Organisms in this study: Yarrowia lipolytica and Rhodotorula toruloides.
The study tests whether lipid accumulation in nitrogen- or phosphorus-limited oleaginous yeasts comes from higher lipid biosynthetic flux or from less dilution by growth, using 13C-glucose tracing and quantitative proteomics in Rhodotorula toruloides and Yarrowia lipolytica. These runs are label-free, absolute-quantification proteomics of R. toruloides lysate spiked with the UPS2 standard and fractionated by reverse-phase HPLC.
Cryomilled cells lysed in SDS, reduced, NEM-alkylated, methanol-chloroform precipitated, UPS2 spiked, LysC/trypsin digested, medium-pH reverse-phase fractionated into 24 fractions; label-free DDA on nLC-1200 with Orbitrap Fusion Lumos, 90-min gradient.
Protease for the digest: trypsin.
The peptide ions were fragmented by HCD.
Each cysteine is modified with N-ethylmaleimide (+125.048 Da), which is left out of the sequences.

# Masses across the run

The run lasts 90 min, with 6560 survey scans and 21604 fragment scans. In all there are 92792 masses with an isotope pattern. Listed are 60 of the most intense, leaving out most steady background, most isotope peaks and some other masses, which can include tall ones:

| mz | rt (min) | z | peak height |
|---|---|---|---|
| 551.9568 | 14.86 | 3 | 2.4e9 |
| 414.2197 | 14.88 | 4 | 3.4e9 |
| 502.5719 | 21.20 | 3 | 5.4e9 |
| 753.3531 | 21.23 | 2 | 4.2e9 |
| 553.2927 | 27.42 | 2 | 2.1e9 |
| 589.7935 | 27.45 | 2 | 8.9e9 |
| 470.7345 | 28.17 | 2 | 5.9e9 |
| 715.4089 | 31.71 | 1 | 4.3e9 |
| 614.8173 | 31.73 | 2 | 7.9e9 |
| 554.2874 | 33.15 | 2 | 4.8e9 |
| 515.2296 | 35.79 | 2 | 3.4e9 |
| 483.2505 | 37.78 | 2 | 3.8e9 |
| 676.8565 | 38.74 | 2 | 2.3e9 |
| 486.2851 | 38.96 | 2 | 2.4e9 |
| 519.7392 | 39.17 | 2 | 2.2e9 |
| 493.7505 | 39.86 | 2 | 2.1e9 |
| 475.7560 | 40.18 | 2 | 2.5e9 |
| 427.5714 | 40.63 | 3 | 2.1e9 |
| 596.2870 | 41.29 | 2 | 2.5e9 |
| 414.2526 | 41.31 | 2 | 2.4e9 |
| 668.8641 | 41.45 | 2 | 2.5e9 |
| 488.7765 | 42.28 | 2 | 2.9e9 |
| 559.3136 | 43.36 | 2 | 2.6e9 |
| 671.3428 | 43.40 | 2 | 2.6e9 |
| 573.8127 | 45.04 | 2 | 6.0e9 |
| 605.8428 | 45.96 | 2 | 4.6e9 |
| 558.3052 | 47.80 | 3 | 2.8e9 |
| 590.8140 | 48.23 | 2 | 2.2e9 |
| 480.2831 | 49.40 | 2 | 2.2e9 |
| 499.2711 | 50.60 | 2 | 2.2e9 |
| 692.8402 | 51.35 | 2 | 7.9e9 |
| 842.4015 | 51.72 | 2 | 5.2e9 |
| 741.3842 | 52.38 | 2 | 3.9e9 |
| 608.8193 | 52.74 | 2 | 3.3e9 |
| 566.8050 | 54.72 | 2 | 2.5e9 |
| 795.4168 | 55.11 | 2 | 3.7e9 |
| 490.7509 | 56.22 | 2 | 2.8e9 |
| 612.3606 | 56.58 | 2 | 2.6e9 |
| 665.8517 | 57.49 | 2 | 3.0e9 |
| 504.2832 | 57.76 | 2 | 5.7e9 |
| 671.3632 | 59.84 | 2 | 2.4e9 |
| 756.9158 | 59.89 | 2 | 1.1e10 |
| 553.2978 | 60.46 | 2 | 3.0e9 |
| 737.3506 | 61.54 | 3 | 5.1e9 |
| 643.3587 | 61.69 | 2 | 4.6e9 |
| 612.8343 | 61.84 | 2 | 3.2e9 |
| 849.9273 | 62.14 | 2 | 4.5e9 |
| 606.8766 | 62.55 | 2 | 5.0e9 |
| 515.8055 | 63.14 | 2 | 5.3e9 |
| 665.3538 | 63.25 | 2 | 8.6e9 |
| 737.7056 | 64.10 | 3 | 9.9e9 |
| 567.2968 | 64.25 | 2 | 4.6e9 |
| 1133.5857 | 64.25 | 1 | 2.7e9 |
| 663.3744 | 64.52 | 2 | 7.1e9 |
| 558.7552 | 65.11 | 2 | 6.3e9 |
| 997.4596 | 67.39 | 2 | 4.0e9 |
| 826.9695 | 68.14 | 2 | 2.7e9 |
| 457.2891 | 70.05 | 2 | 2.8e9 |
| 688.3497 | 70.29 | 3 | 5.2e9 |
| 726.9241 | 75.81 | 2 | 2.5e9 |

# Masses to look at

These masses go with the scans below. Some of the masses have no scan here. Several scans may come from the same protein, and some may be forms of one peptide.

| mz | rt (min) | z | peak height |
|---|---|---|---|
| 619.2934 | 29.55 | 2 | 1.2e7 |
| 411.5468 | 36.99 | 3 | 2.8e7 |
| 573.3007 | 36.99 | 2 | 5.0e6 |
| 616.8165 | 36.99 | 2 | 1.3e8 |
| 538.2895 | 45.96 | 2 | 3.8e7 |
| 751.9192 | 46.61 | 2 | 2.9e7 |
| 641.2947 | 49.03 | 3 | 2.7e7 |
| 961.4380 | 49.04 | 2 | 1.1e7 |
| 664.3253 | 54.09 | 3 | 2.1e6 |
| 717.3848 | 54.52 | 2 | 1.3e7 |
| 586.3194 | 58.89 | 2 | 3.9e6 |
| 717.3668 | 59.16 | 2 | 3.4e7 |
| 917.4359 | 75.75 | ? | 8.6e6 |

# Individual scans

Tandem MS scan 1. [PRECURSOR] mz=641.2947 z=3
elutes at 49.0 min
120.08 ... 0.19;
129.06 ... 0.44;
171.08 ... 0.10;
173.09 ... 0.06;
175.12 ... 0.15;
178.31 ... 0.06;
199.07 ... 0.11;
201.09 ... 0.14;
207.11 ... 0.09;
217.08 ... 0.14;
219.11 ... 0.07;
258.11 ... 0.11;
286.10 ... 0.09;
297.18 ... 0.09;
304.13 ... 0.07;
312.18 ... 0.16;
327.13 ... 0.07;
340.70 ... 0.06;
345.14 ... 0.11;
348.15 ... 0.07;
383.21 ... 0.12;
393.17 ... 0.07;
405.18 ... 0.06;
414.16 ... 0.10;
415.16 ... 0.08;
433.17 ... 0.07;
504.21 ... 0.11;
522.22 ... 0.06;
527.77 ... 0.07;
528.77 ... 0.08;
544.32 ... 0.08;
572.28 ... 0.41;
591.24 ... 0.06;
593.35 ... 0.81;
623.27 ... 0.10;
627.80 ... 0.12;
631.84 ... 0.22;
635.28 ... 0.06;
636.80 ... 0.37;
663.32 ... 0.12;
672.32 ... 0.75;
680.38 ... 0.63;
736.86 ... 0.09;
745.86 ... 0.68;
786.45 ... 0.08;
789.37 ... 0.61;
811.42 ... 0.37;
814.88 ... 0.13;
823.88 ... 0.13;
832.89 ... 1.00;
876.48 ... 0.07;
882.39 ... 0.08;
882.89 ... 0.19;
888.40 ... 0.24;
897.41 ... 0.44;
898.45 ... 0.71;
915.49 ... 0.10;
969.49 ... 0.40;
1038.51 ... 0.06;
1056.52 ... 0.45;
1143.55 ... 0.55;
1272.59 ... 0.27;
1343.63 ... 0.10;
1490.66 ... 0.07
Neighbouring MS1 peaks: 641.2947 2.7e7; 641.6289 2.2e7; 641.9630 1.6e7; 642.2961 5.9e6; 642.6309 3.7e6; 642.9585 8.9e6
What it could be: {"GAESSFAESSASMSPLAHR": 0.99}
Fragment assignments:
120.08: F immonium
129.06: b2
173.09: int. AE-CO
175.12: y1
199.07: int. ES-H2O
201.09: int. AE
217.08: int. ES
219.11: int. FA
258.11: b3
297.18: y5^2
312.18: y2
327.13: b4-H2O
340.70: y6^2
345.14: b4
348.15: int. FAE
383.21: y3
393.17: int. SSFA
414.16: b5-H2O
528.77: y10^2
572.28: y11^2
593.35: y5
627.80: y12-H2O^2
636.80: y12^2
663.32: y13-H2O^2
672.32: y13^2
680.38: y6
736.86: y14-H2O^2
745.86: y14^2
789.37: y15^2
811.42: y7
823.88: y16-H2O^2
832.89: y16^2
888.40: y17-H2O^2
897.41: y17^2
898.45: y8
969.49: y9
1038.51: y10-H2O
1056.52: y10
1143.55: y11
1272.59: y12
1343.63: y13

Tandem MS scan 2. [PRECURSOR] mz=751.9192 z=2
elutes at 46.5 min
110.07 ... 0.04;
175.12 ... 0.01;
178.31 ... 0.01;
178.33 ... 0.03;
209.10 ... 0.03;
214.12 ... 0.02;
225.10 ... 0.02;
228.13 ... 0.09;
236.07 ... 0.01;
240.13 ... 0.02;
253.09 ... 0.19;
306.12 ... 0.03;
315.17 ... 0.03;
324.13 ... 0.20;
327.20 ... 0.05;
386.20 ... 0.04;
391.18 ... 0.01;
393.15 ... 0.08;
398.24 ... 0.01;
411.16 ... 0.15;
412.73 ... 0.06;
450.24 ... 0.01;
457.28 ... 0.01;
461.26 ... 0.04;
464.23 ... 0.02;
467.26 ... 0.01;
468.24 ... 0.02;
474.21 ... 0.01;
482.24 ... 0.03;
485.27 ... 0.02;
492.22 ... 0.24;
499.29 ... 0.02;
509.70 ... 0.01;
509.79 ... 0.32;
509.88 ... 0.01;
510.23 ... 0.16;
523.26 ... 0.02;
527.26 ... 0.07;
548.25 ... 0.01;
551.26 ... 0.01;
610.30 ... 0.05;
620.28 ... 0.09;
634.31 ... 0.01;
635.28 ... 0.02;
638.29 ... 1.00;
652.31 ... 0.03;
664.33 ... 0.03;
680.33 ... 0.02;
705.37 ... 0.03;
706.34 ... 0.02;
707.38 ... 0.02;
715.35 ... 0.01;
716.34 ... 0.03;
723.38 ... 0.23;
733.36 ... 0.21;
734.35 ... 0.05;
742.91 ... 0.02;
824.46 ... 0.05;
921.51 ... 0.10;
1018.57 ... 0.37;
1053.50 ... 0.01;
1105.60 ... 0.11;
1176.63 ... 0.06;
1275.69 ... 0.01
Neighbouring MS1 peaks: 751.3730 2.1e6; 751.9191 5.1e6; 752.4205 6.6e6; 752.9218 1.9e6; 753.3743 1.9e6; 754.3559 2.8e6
What it could be: {"LNVASPPPPTTPGVR": 0.99}
Fragment assignments:
175.12: y1
228.13: b2
327.20: b3
398.24: b4
412.73: y8^2
457.28: a5
461.26: y9^2
467.26: b5-H2O
468.24: b5-NH3
485.27: b5
509.79: y10^2
742.91: prec-H2O^2
824.46: y8
921.51: y9
1018.57: y10
1105.60: y11
1176.63: y12
1275.69: y13

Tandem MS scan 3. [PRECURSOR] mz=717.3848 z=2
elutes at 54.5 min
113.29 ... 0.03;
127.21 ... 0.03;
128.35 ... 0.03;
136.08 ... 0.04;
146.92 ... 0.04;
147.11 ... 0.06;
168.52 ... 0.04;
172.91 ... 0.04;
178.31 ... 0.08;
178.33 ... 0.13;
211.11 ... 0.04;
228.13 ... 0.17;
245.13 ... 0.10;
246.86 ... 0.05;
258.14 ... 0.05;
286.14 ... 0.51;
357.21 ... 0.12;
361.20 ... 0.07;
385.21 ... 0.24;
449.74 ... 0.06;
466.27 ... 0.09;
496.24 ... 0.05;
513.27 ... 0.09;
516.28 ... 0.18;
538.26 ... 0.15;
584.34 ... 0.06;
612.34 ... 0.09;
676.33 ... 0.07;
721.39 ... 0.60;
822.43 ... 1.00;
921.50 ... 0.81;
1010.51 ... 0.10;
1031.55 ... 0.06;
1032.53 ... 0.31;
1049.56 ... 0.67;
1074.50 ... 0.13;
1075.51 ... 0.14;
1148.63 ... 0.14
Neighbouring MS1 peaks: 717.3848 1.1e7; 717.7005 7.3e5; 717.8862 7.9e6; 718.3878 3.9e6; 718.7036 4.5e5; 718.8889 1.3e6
What it could be: {"GDIVQVTPSAYGVK": 0.99}
Fragment assignments:
136.08: Y immonium
147.11: y1
228.13: int. VQ
258.14: a3
286.14: b3
357.21: a4
361.20: y7^2
385.21: b4
466.27: y4
496.24: b5-NH3
513.27: b5
516.28: y10-H2O^2
584.34: a6
612.34: b6
721.39: y7
822.43: y8
921.50: y9
1031.55: y10-H2O
1032.53: y10-NH3
1049.56: y10
1148.63: y11

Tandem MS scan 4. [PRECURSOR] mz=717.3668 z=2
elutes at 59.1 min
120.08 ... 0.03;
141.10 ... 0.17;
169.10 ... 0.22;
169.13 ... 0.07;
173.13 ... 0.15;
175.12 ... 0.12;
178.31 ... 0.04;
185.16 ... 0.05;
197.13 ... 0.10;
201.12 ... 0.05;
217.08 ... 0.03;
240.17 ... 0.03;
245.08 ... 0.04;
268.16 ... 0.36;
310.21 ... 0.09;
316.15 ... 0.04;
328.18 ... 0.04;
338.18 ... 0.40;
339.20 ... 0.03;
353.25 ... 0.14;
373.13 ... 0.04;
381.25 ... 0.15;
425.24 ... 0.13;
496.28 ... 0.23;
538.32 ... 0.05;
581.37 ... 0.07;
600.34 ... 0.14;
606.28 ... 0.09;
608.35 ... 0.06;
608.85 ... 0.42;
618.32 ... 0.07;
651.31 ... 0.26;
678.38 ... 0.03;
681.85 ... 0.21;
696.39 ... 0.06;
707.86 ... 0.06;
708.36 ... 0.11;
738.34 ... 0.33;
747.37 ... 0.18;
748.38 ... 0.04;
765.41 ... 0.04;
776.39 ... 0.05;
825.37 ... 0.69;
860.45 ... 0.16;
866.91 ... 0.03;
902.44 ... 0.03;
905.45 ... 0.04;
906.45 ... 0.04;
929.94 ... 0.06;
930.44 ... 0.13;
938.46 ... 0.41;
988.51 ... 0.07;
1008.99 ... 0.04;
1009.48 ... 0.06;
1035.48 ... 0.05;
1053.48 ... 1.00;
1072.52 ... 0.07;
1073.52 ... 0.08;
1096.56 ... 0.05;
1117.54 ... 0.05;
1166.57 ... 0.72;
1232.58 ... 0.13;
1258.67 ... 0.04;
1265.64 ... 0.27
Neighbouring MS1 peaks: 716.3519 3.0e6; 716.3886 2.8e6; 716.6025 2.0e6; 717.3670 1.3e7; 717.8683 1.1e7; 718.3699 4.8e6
What it could be: {"APVIDLSSPTDYR": 0.99}
Fragment assignments:
141.10: a2
169.10: b2
169.13: int. PV-CO
173.13: int. LS-CO
175.12: y1
197.13: int. PV
201.12: int. LS
217.08: int. TD
240.17: a3
268.16: b3
310.21: int. PVI
316.15: int. DLS
328.18: int. VID
338.18: y2
353.25: a4
381.25: b4
425.24: int. PVID
496.28: b5
538.32: int. PVIDL
651.31: y5
678.38: b7-H2O
681.85: y12^2
696.39: b7
708.36: prec-H2O^2
738.34: y6
765.41: b8-H2O
825.37: y7
938.46: y8
1035.48: y9-H2O
1053.48: y9
1166.57: y10
1265.64: y11

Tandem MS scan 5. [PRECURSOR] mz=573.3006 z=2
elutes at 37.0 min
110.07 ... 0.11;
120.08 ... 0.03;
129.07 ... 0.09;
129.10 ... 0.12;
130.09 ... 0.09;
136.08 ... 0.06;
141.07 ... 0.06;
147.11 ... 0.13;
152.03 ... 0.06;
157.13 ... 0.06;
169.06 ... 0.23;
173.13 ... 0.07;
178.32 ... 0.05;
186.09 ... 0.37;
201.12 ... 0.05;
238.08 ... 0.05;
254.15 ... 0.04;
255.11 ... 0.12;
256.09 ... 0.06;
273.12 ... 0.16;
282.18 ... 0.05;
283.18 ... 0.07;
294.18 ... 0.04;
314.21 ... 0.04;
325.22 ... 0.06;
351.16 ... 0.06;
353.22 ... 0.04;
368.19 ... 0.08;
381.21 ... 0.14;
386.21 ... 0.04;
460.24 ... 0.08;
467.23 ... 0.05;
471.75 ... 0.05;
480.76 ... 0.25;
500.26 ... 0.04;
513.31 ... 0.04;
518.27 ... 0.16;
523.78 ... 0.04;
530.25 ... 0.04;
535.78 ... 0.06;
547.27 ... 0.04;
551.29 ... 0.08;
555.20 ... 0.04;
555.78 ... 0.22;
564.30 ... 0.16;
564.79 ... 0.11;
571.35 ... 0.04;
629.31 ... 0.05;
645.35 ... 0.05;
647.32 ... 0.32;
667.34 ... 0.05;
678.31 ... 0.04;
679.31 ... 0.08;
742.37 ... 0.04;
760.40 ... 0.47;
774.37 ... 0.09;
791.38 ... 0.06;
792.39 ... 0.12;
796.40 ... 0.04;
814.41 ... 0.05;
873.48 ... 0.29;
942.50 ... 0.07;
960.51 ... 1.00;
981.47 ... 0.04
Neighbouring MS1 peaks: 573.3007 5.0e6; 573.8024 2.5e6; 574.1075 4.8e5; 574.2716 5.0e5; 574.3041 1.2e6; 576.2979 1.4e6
What it could be: {"GQSLIEHSFK": 0.99}
Fragment assignments:
110.07: H immonium
120.08: F immonium
129.10: y1-H2O
130.09: y1-NH3
147.11: y1
169.06: b2-NH3
173.13: int. SL-CO
186.09: b2
201.12: int. SL
255.11: b3-H2O
256.09: b3-NH3
273.12: b3
294.18: y2
314.21: int. SLI
368.19: b4-H2O
381.21: y3
386.21: b4
467.23: int. IEHS
471.75: y8-H2O^2
480.76: y8^2
500.26: y4-H2O
518.27: y4
535.78: y9-H2O^2
564.30: prec-H2O^2
564.79: prec-NH3^2
647.32: y5
760.40: y6
873.48: y7
942.50: y8-H2O
960.51: y8
981.47: b9-H2O

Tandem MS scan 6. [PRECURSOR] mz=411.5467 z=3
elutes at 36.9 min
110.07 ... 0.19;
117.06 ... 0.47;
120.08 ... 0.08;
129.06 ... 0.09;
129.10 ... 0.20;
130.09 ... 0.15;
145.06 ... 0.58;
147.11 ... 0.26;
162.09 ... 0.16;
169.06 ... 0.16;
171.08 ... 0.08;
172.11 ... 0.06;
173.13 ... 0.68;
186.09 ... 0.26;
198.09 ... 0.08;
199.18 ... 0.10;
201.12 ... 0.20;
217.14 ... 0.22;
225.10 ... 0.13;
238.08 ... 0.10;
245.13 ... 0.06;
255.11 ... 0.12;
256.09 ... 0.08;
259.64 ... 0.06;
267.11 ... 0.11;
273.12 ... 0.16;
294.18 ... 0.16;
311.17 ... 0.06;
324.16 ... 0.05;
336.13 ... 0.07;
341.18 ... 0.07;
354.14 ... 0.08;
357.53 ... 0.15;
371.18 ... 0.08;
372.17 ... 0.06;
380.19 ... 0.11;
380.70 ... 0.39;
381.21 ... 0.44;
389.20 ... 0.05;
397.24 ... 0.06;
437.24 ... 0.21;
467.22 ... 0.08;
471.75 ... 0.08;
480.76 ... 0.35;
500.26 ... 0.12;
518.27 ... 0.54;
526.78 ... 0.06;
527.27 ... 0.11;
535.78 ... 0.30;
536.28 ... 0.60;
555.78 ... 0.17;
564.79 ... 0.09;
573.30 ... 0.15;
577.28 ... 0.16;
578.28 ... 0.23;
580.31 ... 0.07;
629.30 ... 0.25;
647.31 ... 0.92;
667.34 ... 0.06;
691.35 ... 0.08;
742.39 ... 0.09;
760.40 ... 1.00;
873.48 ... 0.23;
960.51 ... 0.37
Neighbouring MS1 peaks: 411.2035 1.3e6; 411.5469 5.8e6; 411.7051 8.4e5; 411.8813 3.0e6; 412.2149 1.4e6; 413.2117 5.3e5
Against scan 5, the neutral mass is about 87.03 Da heavier. The two peak together, so the shorter may have broken off the longer in the ion source. Recurring here: that scan's y2, y3, y4, y5, y6, y7, y8 and y8^2. Moved by the same mass: that scan's b2 to 273.12 (b3 here).
What it could be: {"SGQSLIEHSFK": 0.99}
Fragment assignments:
110.07: H immonium
117.06: a2
120.08: F immonium
129.10: y1-H2O
130.09: y1-NH3
145.06: b2
147.11: y1
173.13: int. SL-CO
186.09: int. GQ
201.12: int. SL
225.10: int. HS
255.11: b3-H2O
256.09: b3-NH3
259.64: y4^2
267.11: int. EH
273.12: b3
294.18: y2
324.16: y5^2
336.13: int. EHS-H2O
354.14: int. EHS
372.17: int. HSF
380.19: int. IEH
380.70: y6^2
381.21: y3
437.24: y7^2
467.22: int. IEHS
471.75: y8-H2O^2
480.76: y8^2
500.26: y4-H2O
518.27: y4
535.78: y9-H2O^2
536.28: y9-NH3^2
564.79: y10-NH3^2
573.30: y10^2
629.30: y5-H2O
647.31: y5
742.39: y6-H2O
760.40: y6
873.48: y7
960.51: y8

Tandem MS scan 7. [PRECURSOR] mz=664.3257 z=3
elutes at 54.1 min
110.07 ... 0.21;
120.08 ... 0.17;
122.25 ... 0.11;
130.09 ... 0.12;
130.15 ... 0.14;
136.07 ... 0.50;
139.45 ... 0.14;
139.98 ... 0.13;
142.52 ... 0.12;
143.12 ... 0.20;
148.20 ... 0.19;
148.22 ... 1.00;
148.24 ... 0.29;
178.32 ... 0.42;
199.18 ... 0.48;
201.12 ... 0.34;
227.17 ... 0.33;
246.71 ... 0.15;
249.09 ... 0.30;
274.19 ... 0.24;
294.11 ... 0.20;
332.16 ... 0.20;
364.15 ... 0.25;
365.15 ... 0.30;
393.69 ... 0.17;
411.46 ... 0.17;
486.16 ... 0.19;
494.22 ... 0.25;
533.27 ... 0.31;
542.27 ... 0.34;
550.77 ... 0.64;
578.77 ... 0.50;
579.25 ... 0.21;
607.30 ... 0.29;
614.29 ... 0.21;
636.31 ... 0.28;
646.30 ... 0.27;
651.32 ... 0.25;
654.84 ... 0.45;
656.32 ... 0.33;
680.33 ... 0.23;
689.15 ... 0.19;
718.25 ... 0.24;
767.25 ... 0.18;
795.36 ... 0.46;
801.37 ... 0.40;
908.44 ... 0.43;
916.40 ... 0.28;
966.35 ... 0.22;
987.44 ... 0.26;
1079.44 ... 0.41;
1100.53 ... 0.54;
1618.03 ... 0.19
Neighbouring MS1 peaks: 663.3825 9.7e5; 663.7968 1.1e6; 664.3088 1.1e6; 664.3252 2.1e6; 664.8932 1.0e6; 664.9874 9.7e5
What it could be: {"LDRHEYPTALDFSGDVR": 0.90}
Fragment assignments:
110.07: H immonium
120.08: F immonium
136.07: Y immonium
201.12: a2
274.19: y2
332.16: y6-NH3^2
533.27: y5
542.27: b9^2
651.32: b5
656.32: b11^2
680.33: y6
795.36: y7
908.44: y8

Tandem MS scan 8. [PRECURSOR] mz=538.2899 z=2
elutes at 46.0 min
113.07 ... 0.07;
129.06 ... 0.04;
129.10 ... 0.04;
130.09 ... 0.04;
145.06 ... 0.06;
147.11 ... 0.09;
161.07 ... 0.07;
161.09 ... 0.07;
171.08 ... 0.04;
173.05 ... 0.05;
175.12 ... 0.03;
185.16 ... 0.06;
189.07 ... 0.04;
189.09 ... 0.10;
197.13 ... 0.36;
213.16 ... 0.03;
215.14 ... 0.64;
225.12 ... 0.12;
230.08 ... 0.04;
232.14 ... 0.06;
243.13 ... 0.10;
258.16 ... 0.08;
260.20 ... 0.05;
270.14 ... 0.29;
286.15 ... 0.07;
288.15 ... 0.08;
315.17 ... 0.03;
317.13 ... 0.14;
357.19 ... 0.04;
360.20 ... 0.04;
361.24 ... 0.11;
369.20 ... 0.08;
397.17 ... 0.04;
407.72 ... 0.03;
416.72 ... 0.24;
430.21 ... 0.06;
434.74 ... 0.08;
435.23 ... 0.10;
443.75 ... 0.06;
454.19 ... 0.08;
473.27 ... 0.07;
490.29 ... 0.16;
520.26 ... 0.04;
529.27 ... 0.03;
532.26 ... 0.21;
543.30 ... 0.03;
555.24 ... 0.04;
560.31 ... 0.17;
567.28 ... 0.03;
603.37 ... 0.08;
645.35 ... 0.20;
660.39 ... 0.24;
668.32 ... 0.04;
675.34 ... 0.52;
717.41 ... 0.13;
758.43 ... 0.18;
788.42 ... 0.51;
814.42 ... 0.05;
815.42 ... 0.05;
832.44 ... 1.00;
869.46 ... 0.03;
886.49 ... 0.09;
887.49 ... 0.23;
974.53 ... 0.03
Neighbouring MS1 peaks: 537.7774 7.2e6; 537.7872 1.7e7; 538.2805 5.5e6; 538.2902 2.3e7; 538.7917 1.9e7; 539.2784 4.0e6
What it could be: {"TSVIDSLNAR": 0.99}
Fragment assignments:
161.09: a2
171.08: b2-H2O
175.12: y1
189.09: b2
270.14: b3-H2O
288.15: b3
315.17: int. SLN
360.20: y3
560.31: y5
675.34: y6
788.42: y7
887.49: y8
974.53: y9
Likely co-fragmented peptide: EIDGGLETLK, 2+, precursor 537.79. Ions: y1 147.11, b2 243.13, y2 260.20, y3 361.24, y4 490.29, y5 603.37, y6 660.39, y7 717.41, y8 832.44

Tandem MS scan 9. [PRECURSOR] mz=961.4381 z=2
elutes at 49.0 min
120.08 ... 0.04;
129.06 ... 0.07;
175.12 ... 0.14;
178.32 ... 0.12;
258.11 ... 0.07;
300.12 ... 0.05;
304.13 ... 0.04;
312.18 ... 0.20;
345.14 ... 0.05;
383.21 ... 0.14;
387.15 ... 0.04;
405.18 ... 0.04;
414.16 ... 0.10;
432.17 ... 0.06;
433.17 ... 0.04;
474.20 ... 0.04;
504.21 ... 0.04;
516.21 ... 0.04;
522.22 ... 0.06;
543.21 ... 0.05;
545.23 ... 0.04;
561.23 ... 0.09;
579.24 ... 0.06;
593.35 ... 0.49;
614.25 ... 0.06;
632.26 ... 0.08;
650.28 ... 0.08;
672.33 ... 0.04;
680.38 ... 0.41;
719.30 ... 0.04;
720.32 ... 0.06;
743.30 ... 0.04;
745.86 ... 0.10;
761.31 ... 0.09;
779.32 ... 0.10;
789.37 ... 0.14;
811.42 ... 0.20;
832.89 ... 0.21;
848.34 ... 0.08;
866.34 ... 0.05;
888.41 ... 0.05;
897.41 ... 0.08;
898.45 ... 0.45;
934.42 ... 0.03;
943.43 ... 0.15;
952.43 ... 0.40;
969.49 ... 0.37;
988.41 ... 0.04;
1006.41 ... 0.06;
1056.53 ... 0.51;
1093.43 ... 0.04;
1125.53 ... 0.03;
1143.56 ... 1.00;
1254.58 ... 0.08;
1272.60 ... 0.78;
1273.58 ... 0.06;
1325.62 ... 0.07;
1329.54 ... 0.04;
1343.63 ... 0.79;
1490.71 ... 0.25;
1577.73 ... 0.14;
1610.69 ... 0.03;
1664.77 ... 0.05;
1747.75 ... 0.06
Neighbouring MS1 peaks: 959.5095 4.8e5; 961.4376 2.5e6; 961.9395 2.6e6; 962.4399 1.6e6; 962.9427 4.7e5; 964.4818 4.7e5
Same neutral mass as scan 1, in a different charge state and at about the same time. Recurring here: that scan's y10, y11, y12, y13, y14^2, y15^2, y16^2 and y17^2.
What it could be: {"GAESSFAESSASMSPLAHR": 0.99}
Fragment assignments:
120.08: F immonium
129.06: b2
175.12: y1
258.11: b3
312.18: y2
345.14: b4
383.21: y3
414.16: b5-H2O
432.17: b5
561.23: b6-H2O
579.24: b6
593.35: y5
632.26: b7-H2O
650.28: b7
680.38: y6
745.86: y14^2
761.31: b8-H2O
779.32: b8
789.37: y15^2
811.42: y7
832.89: y16^2
848.34: b9-H2O
888.41: y17-H2O^2
897.41: y17^2
898.45: y8
952.43: prec-H2O^2
969.49: y9
1006.41: b11-H2O
1056.53: y10
1093.43: b12-H2O
1143.56: y11
1254.58: y12-H2O
1272.60: y12
1325.62: y13-H2O
1329.54: b14
1343.63: y13
1490.71: y14
1577.73: y15
1610.69: b17
1664.77: y16
1747.75: b18

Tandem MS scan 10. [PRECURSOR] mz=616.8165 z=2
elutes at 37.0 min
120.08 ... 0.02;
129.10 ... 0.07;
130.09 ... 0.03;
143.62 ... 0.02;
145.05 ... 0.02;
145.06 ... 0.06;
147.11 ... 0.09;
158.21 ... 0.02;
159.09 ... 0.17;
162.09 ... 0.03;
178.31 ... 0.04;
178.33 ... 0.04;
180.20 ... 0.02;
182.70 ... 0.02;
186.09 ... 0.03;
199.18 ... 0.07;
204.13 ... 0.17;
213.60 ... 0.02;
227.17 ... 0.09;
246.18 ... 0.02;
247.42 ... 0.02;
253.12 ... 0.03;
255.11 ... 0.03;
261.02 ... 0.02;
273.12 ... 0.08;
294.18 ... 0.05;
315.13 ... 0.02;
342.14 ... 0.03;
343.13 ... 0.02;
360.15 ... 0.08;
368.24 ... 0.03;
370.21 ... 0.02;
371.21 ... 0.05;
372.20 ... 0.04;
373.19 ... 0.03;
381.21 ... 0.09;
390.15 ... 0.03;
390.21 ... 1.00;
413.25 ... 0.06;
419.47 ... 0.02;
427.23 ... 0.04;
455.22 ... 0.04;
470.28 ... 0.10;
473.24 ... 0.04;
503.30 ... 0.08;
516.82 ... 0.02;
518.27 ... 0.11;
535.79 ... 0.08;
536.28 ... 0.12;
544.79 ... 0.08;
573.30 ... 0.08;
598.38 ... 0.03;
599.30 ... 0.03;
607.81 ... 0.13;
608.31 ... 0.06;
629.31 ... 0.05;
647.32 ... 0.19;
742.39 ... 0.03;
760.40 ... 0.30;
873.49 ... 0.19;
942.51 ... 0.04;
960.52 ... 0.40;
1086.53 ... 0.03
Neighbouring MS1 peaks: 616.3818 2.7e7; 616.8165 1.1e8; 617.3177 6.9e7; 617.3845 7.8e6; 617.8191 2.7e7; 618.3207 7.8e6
The same neutral mass as scan 6, in a different charge state and at about the same time. Shared peaks include that scan's y2, y3, y4, y5, y6, y7, y8 and y10^2.
What it could be: {"SGQSLIEHSFK": 0.99}
Fragment assignments:
120.08: F immonium
129.10: y1-H2O
130.09: y1-NH3
145.06: b2
147.11: y1
186.09: int. GQ
199.18: int. LI-CO
227.17: int. LI
255.11: b3-H2O
273.12: b3
294.18: y2
342.14: b4-H2O
343.13: b4-NH3
360.15: b4
381.21: y3
455.22: b5-H2O
473.24: b5
518.27: y4
535.79: y9-H2O^2
536.28: y9-NH3^2
544.79: y9^2
573.30: y10^2
607.81: prec-H2O^2
608.31: prec-NH3^2
629.31: y5-H2O
647.32: y5
742.39: y6-H2O
760.40: y6
873.49: y7
942.51: y8-H2O
960.52: y8
1086.53: b10

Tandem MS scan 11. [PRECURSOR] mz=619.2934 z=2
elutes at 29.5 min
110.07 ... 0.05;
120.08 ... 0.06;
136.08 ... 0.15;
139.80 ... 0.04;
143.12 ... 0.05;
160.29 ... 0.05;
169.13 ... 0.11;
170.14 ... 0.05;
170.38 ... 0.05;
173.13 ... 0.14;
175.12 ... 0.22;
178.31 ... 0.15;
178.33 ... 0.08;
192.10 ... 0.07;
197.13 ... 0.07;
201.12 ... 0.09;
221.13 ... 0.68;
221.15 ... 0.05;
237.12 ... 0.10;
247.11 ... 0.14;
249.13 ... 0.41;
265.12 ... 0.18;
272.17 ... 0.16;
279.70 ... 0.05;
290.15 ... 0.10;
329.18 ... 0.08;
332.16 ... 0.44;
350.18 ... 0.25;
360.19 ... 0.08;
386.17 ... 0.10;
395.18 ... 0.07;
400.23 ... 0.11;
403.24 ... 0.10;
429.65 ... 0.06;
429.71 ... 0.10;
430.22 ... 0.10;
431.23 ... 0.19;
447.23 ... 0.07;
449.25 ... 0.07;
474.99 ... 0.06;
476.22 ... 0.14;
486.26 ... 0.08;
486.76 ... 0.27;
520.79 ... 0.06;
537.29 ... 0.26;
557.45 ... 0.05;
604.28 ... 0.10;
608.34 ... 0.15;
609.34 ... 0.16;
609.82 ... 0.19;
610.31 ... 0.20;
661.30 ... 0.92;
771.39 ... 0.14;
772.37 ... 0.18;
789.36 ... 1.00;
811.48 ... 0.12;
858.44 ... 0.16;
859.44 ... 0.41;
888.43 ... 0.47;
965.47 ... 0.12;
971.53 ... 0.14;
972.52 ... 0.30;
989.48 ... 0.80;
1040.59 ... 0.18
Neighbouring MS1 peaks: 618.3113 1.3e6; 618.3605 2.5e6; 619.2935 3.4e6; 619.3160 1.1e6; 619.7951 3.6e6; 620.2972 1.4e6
What it could be: {"TFTVQGGAGEDR": 0.99}
Fragment assignments:
120.08: F immonium
173.13: int. TV-CO
175.12: y1
201.12: int. TV
221.13: a2
249.13: b2
290.15: y2
329.18: int. TVQ
332.16: b3-H2O
350.18: b3
386.17: y8-H2O^2
395.18: y8^2
431.23: b4-H2O
449.25: b4
476.22: y4
604.28: y6
610.31: prec-H2O^2
661.30: y7
789.36: y8
888.43: y9
989.48: y10

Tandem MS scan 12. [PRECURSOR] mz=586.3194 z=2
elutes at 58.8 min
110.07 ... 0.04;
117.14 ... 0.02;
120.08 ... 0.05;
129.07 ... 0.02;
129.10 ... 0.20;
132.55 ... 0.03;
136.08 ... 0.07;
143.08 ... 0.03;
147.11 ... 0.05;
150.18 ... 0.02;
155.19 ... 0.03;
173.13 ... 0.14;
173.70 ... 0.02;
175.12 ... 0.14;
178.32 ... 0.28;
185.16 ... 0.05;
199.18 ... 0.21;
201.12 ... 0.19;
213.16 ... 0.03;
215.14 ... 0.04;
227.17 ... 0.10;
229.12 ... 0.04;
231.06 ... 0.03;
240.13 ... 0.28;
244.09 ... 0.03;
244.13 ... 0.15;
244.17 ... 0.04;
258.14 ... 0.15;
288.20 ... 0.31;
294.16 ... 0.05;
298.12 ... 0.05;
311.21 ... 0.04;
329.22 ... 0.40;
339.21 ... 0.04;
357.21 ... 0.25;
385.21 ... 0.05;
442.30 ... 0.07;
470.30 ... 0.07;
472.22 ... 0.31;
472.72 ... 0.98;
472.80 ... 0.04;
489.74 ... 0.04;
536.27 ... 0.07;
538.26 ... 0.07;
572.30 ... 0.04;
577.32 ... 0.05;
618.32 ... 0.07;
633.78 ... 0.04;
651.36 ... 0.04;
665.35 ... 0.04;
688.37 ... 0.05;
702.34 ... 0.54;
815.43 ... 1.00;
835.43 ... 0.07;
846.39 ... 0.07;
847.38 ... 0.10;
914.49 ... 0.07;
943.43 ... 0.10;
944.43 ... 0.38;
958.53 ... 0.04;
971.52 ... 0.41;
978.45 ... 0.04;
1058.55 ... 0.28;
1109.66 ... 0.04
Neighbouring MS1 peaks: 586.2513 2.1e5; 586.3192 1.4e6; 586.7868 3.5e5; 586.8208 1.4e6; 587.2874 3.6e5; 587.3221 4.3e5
What it could be: {"LSGVLDPSDLR": 0.99}
Fragment assignments:
173.13: a2
175.12: y1
185.16: int. VL-CO
201.12: b2
213.16: int. VL
229.12: int. LD
240.13: b3-H2O
244.13: int. SGV
258.14: b3
288.20: y2
294.16: y5^2
329.22: a4
339.21: b4-H2O
357.21: b4
385.21: int. GVLD
442.30: a5
470.30: b5
702.34: y6
815.43: y7
914.49: y8
971.52: y9
1058.55: y10

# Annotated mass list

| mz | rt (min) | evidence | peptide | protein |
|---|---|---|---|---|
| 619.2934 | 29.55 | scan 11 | TFTVQGGAGEDR | BY PROTMAP: gi|472581915|gb|EMS19623.1| kinesin family member 20/23 [Rhodosporidium toruloides NP11] gi|647394960|emb|CDR36196.1| RHTO0S01e16358g1_1 [Rhodosporidium toruloides] (A0A0K3C8F1) |
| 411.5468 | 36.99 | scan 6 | SGQSLIEHSFK | FGENESH: predicted gene_8.50 protein (A0A0K3CF58) |
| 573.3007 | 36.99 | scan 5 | GQSLIEHSFK | FGENESH: predicted gene_8.50 protein (A0A0K3CF58) |
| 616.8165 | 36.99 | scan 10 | SGQSLIEHSFK | FGENESH: predicted gene_8.50 protein (A0A0K3CF58) |
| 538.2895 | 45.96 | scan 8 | TSVIDSLNAR | FGENESH: predicted gene_8.50 protein (A0A0K3CF58) |
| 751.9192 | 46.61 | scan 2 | LNVASPPPPTTPGVR | BY PROTMAP: gi|472581915|gb|EMS19623.1| kinesin family member 20/23 [Rhodosporidium toruloides NP11] gi|647394960|emb|CDR36196.1| RHTO0S01e16358g1_1 [Rhodosporidium toruloides] (A0A0K3C8F1) |
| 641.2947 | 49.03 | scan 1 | GAESSFAESSASMSPLAHR | BY PROTMAP: gi|472581915|gb|EMS19623.1| kinesin family member 20/23 [Rhodosporidium toruloides NP11] gi|647394960|emb|CDR36196.1| RHTO0S01e16358g1_1 [Rhodosporidium toruloides] (A0A0K3C8F1) |
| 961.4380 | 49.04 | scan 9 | GAESSFAESSASMSPLAHR | BY PROTMAP: gi|472581915|gb|EMS19623.1| kinesin family member 20/23 [Rhodosporidium toruloides NP11] gi|647394960|emb|CDR36196.1| RHTO0S01e16358g1_1 [Rhodosporidium toruloides] (A0A0K3C8F1) |
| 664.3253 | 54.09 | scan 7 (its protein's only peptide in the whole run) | LDRHEYPTALDFSGDVR | FGENESH: predicted gene_2.191 protein (A0A0K3CDA2) (rests on one peptide) |
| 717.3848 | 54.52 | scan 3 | GDIVQVTPSAYGVK | FGENESH: predicted gene_8.50 protein (A0A0K3CF58) |
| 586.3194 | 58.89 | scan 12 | LSGVLDPSDLR | FGENESH: predicted gene_2.654 protein (A0A0K3C7E4) |
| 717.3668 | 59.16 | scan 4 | APVIDLSSPTDYR | FGENESH: predicted gene_2.654 protein (A0A0K3C7E4) |
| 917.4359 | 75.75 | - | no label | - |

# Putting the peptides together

- Scans 1, 2, 9 and 11: 3 peptides of BY PROTMAP: gi|472581915|gb|EMS19623.1| kinesin family member 20/23 [Rhodosporidium toruloides NP11] gi|647394960|emb|CDR36196.1| RHTO0S01e16358g1_1 [Rhodosporidium toruloides] (FGENESH: predicted gene_1.748, A0A0K3C8F1). These scans cover residues 95-109, 328-339 and 837-855 of its 1084 residues.
- Scans 3, 5, 6, 8 and 10: 4 peptides of FGENESH: predicted gene_8.50 protein (FGENESH: predicted gene_8.50, A0A0K3CF58). These scans cover residues 1066-1075, 1384-1394 and 1562-1575 of its 1583 residues.
- Scans 4 and 12: 2 peptides of FGENESH: predicted gene_2.654 protein (FGENESH: predicted gene_2.654, A0A0K3C7E4). These scans cover residues 697-709 and 1098-1108 of its 1198 residues.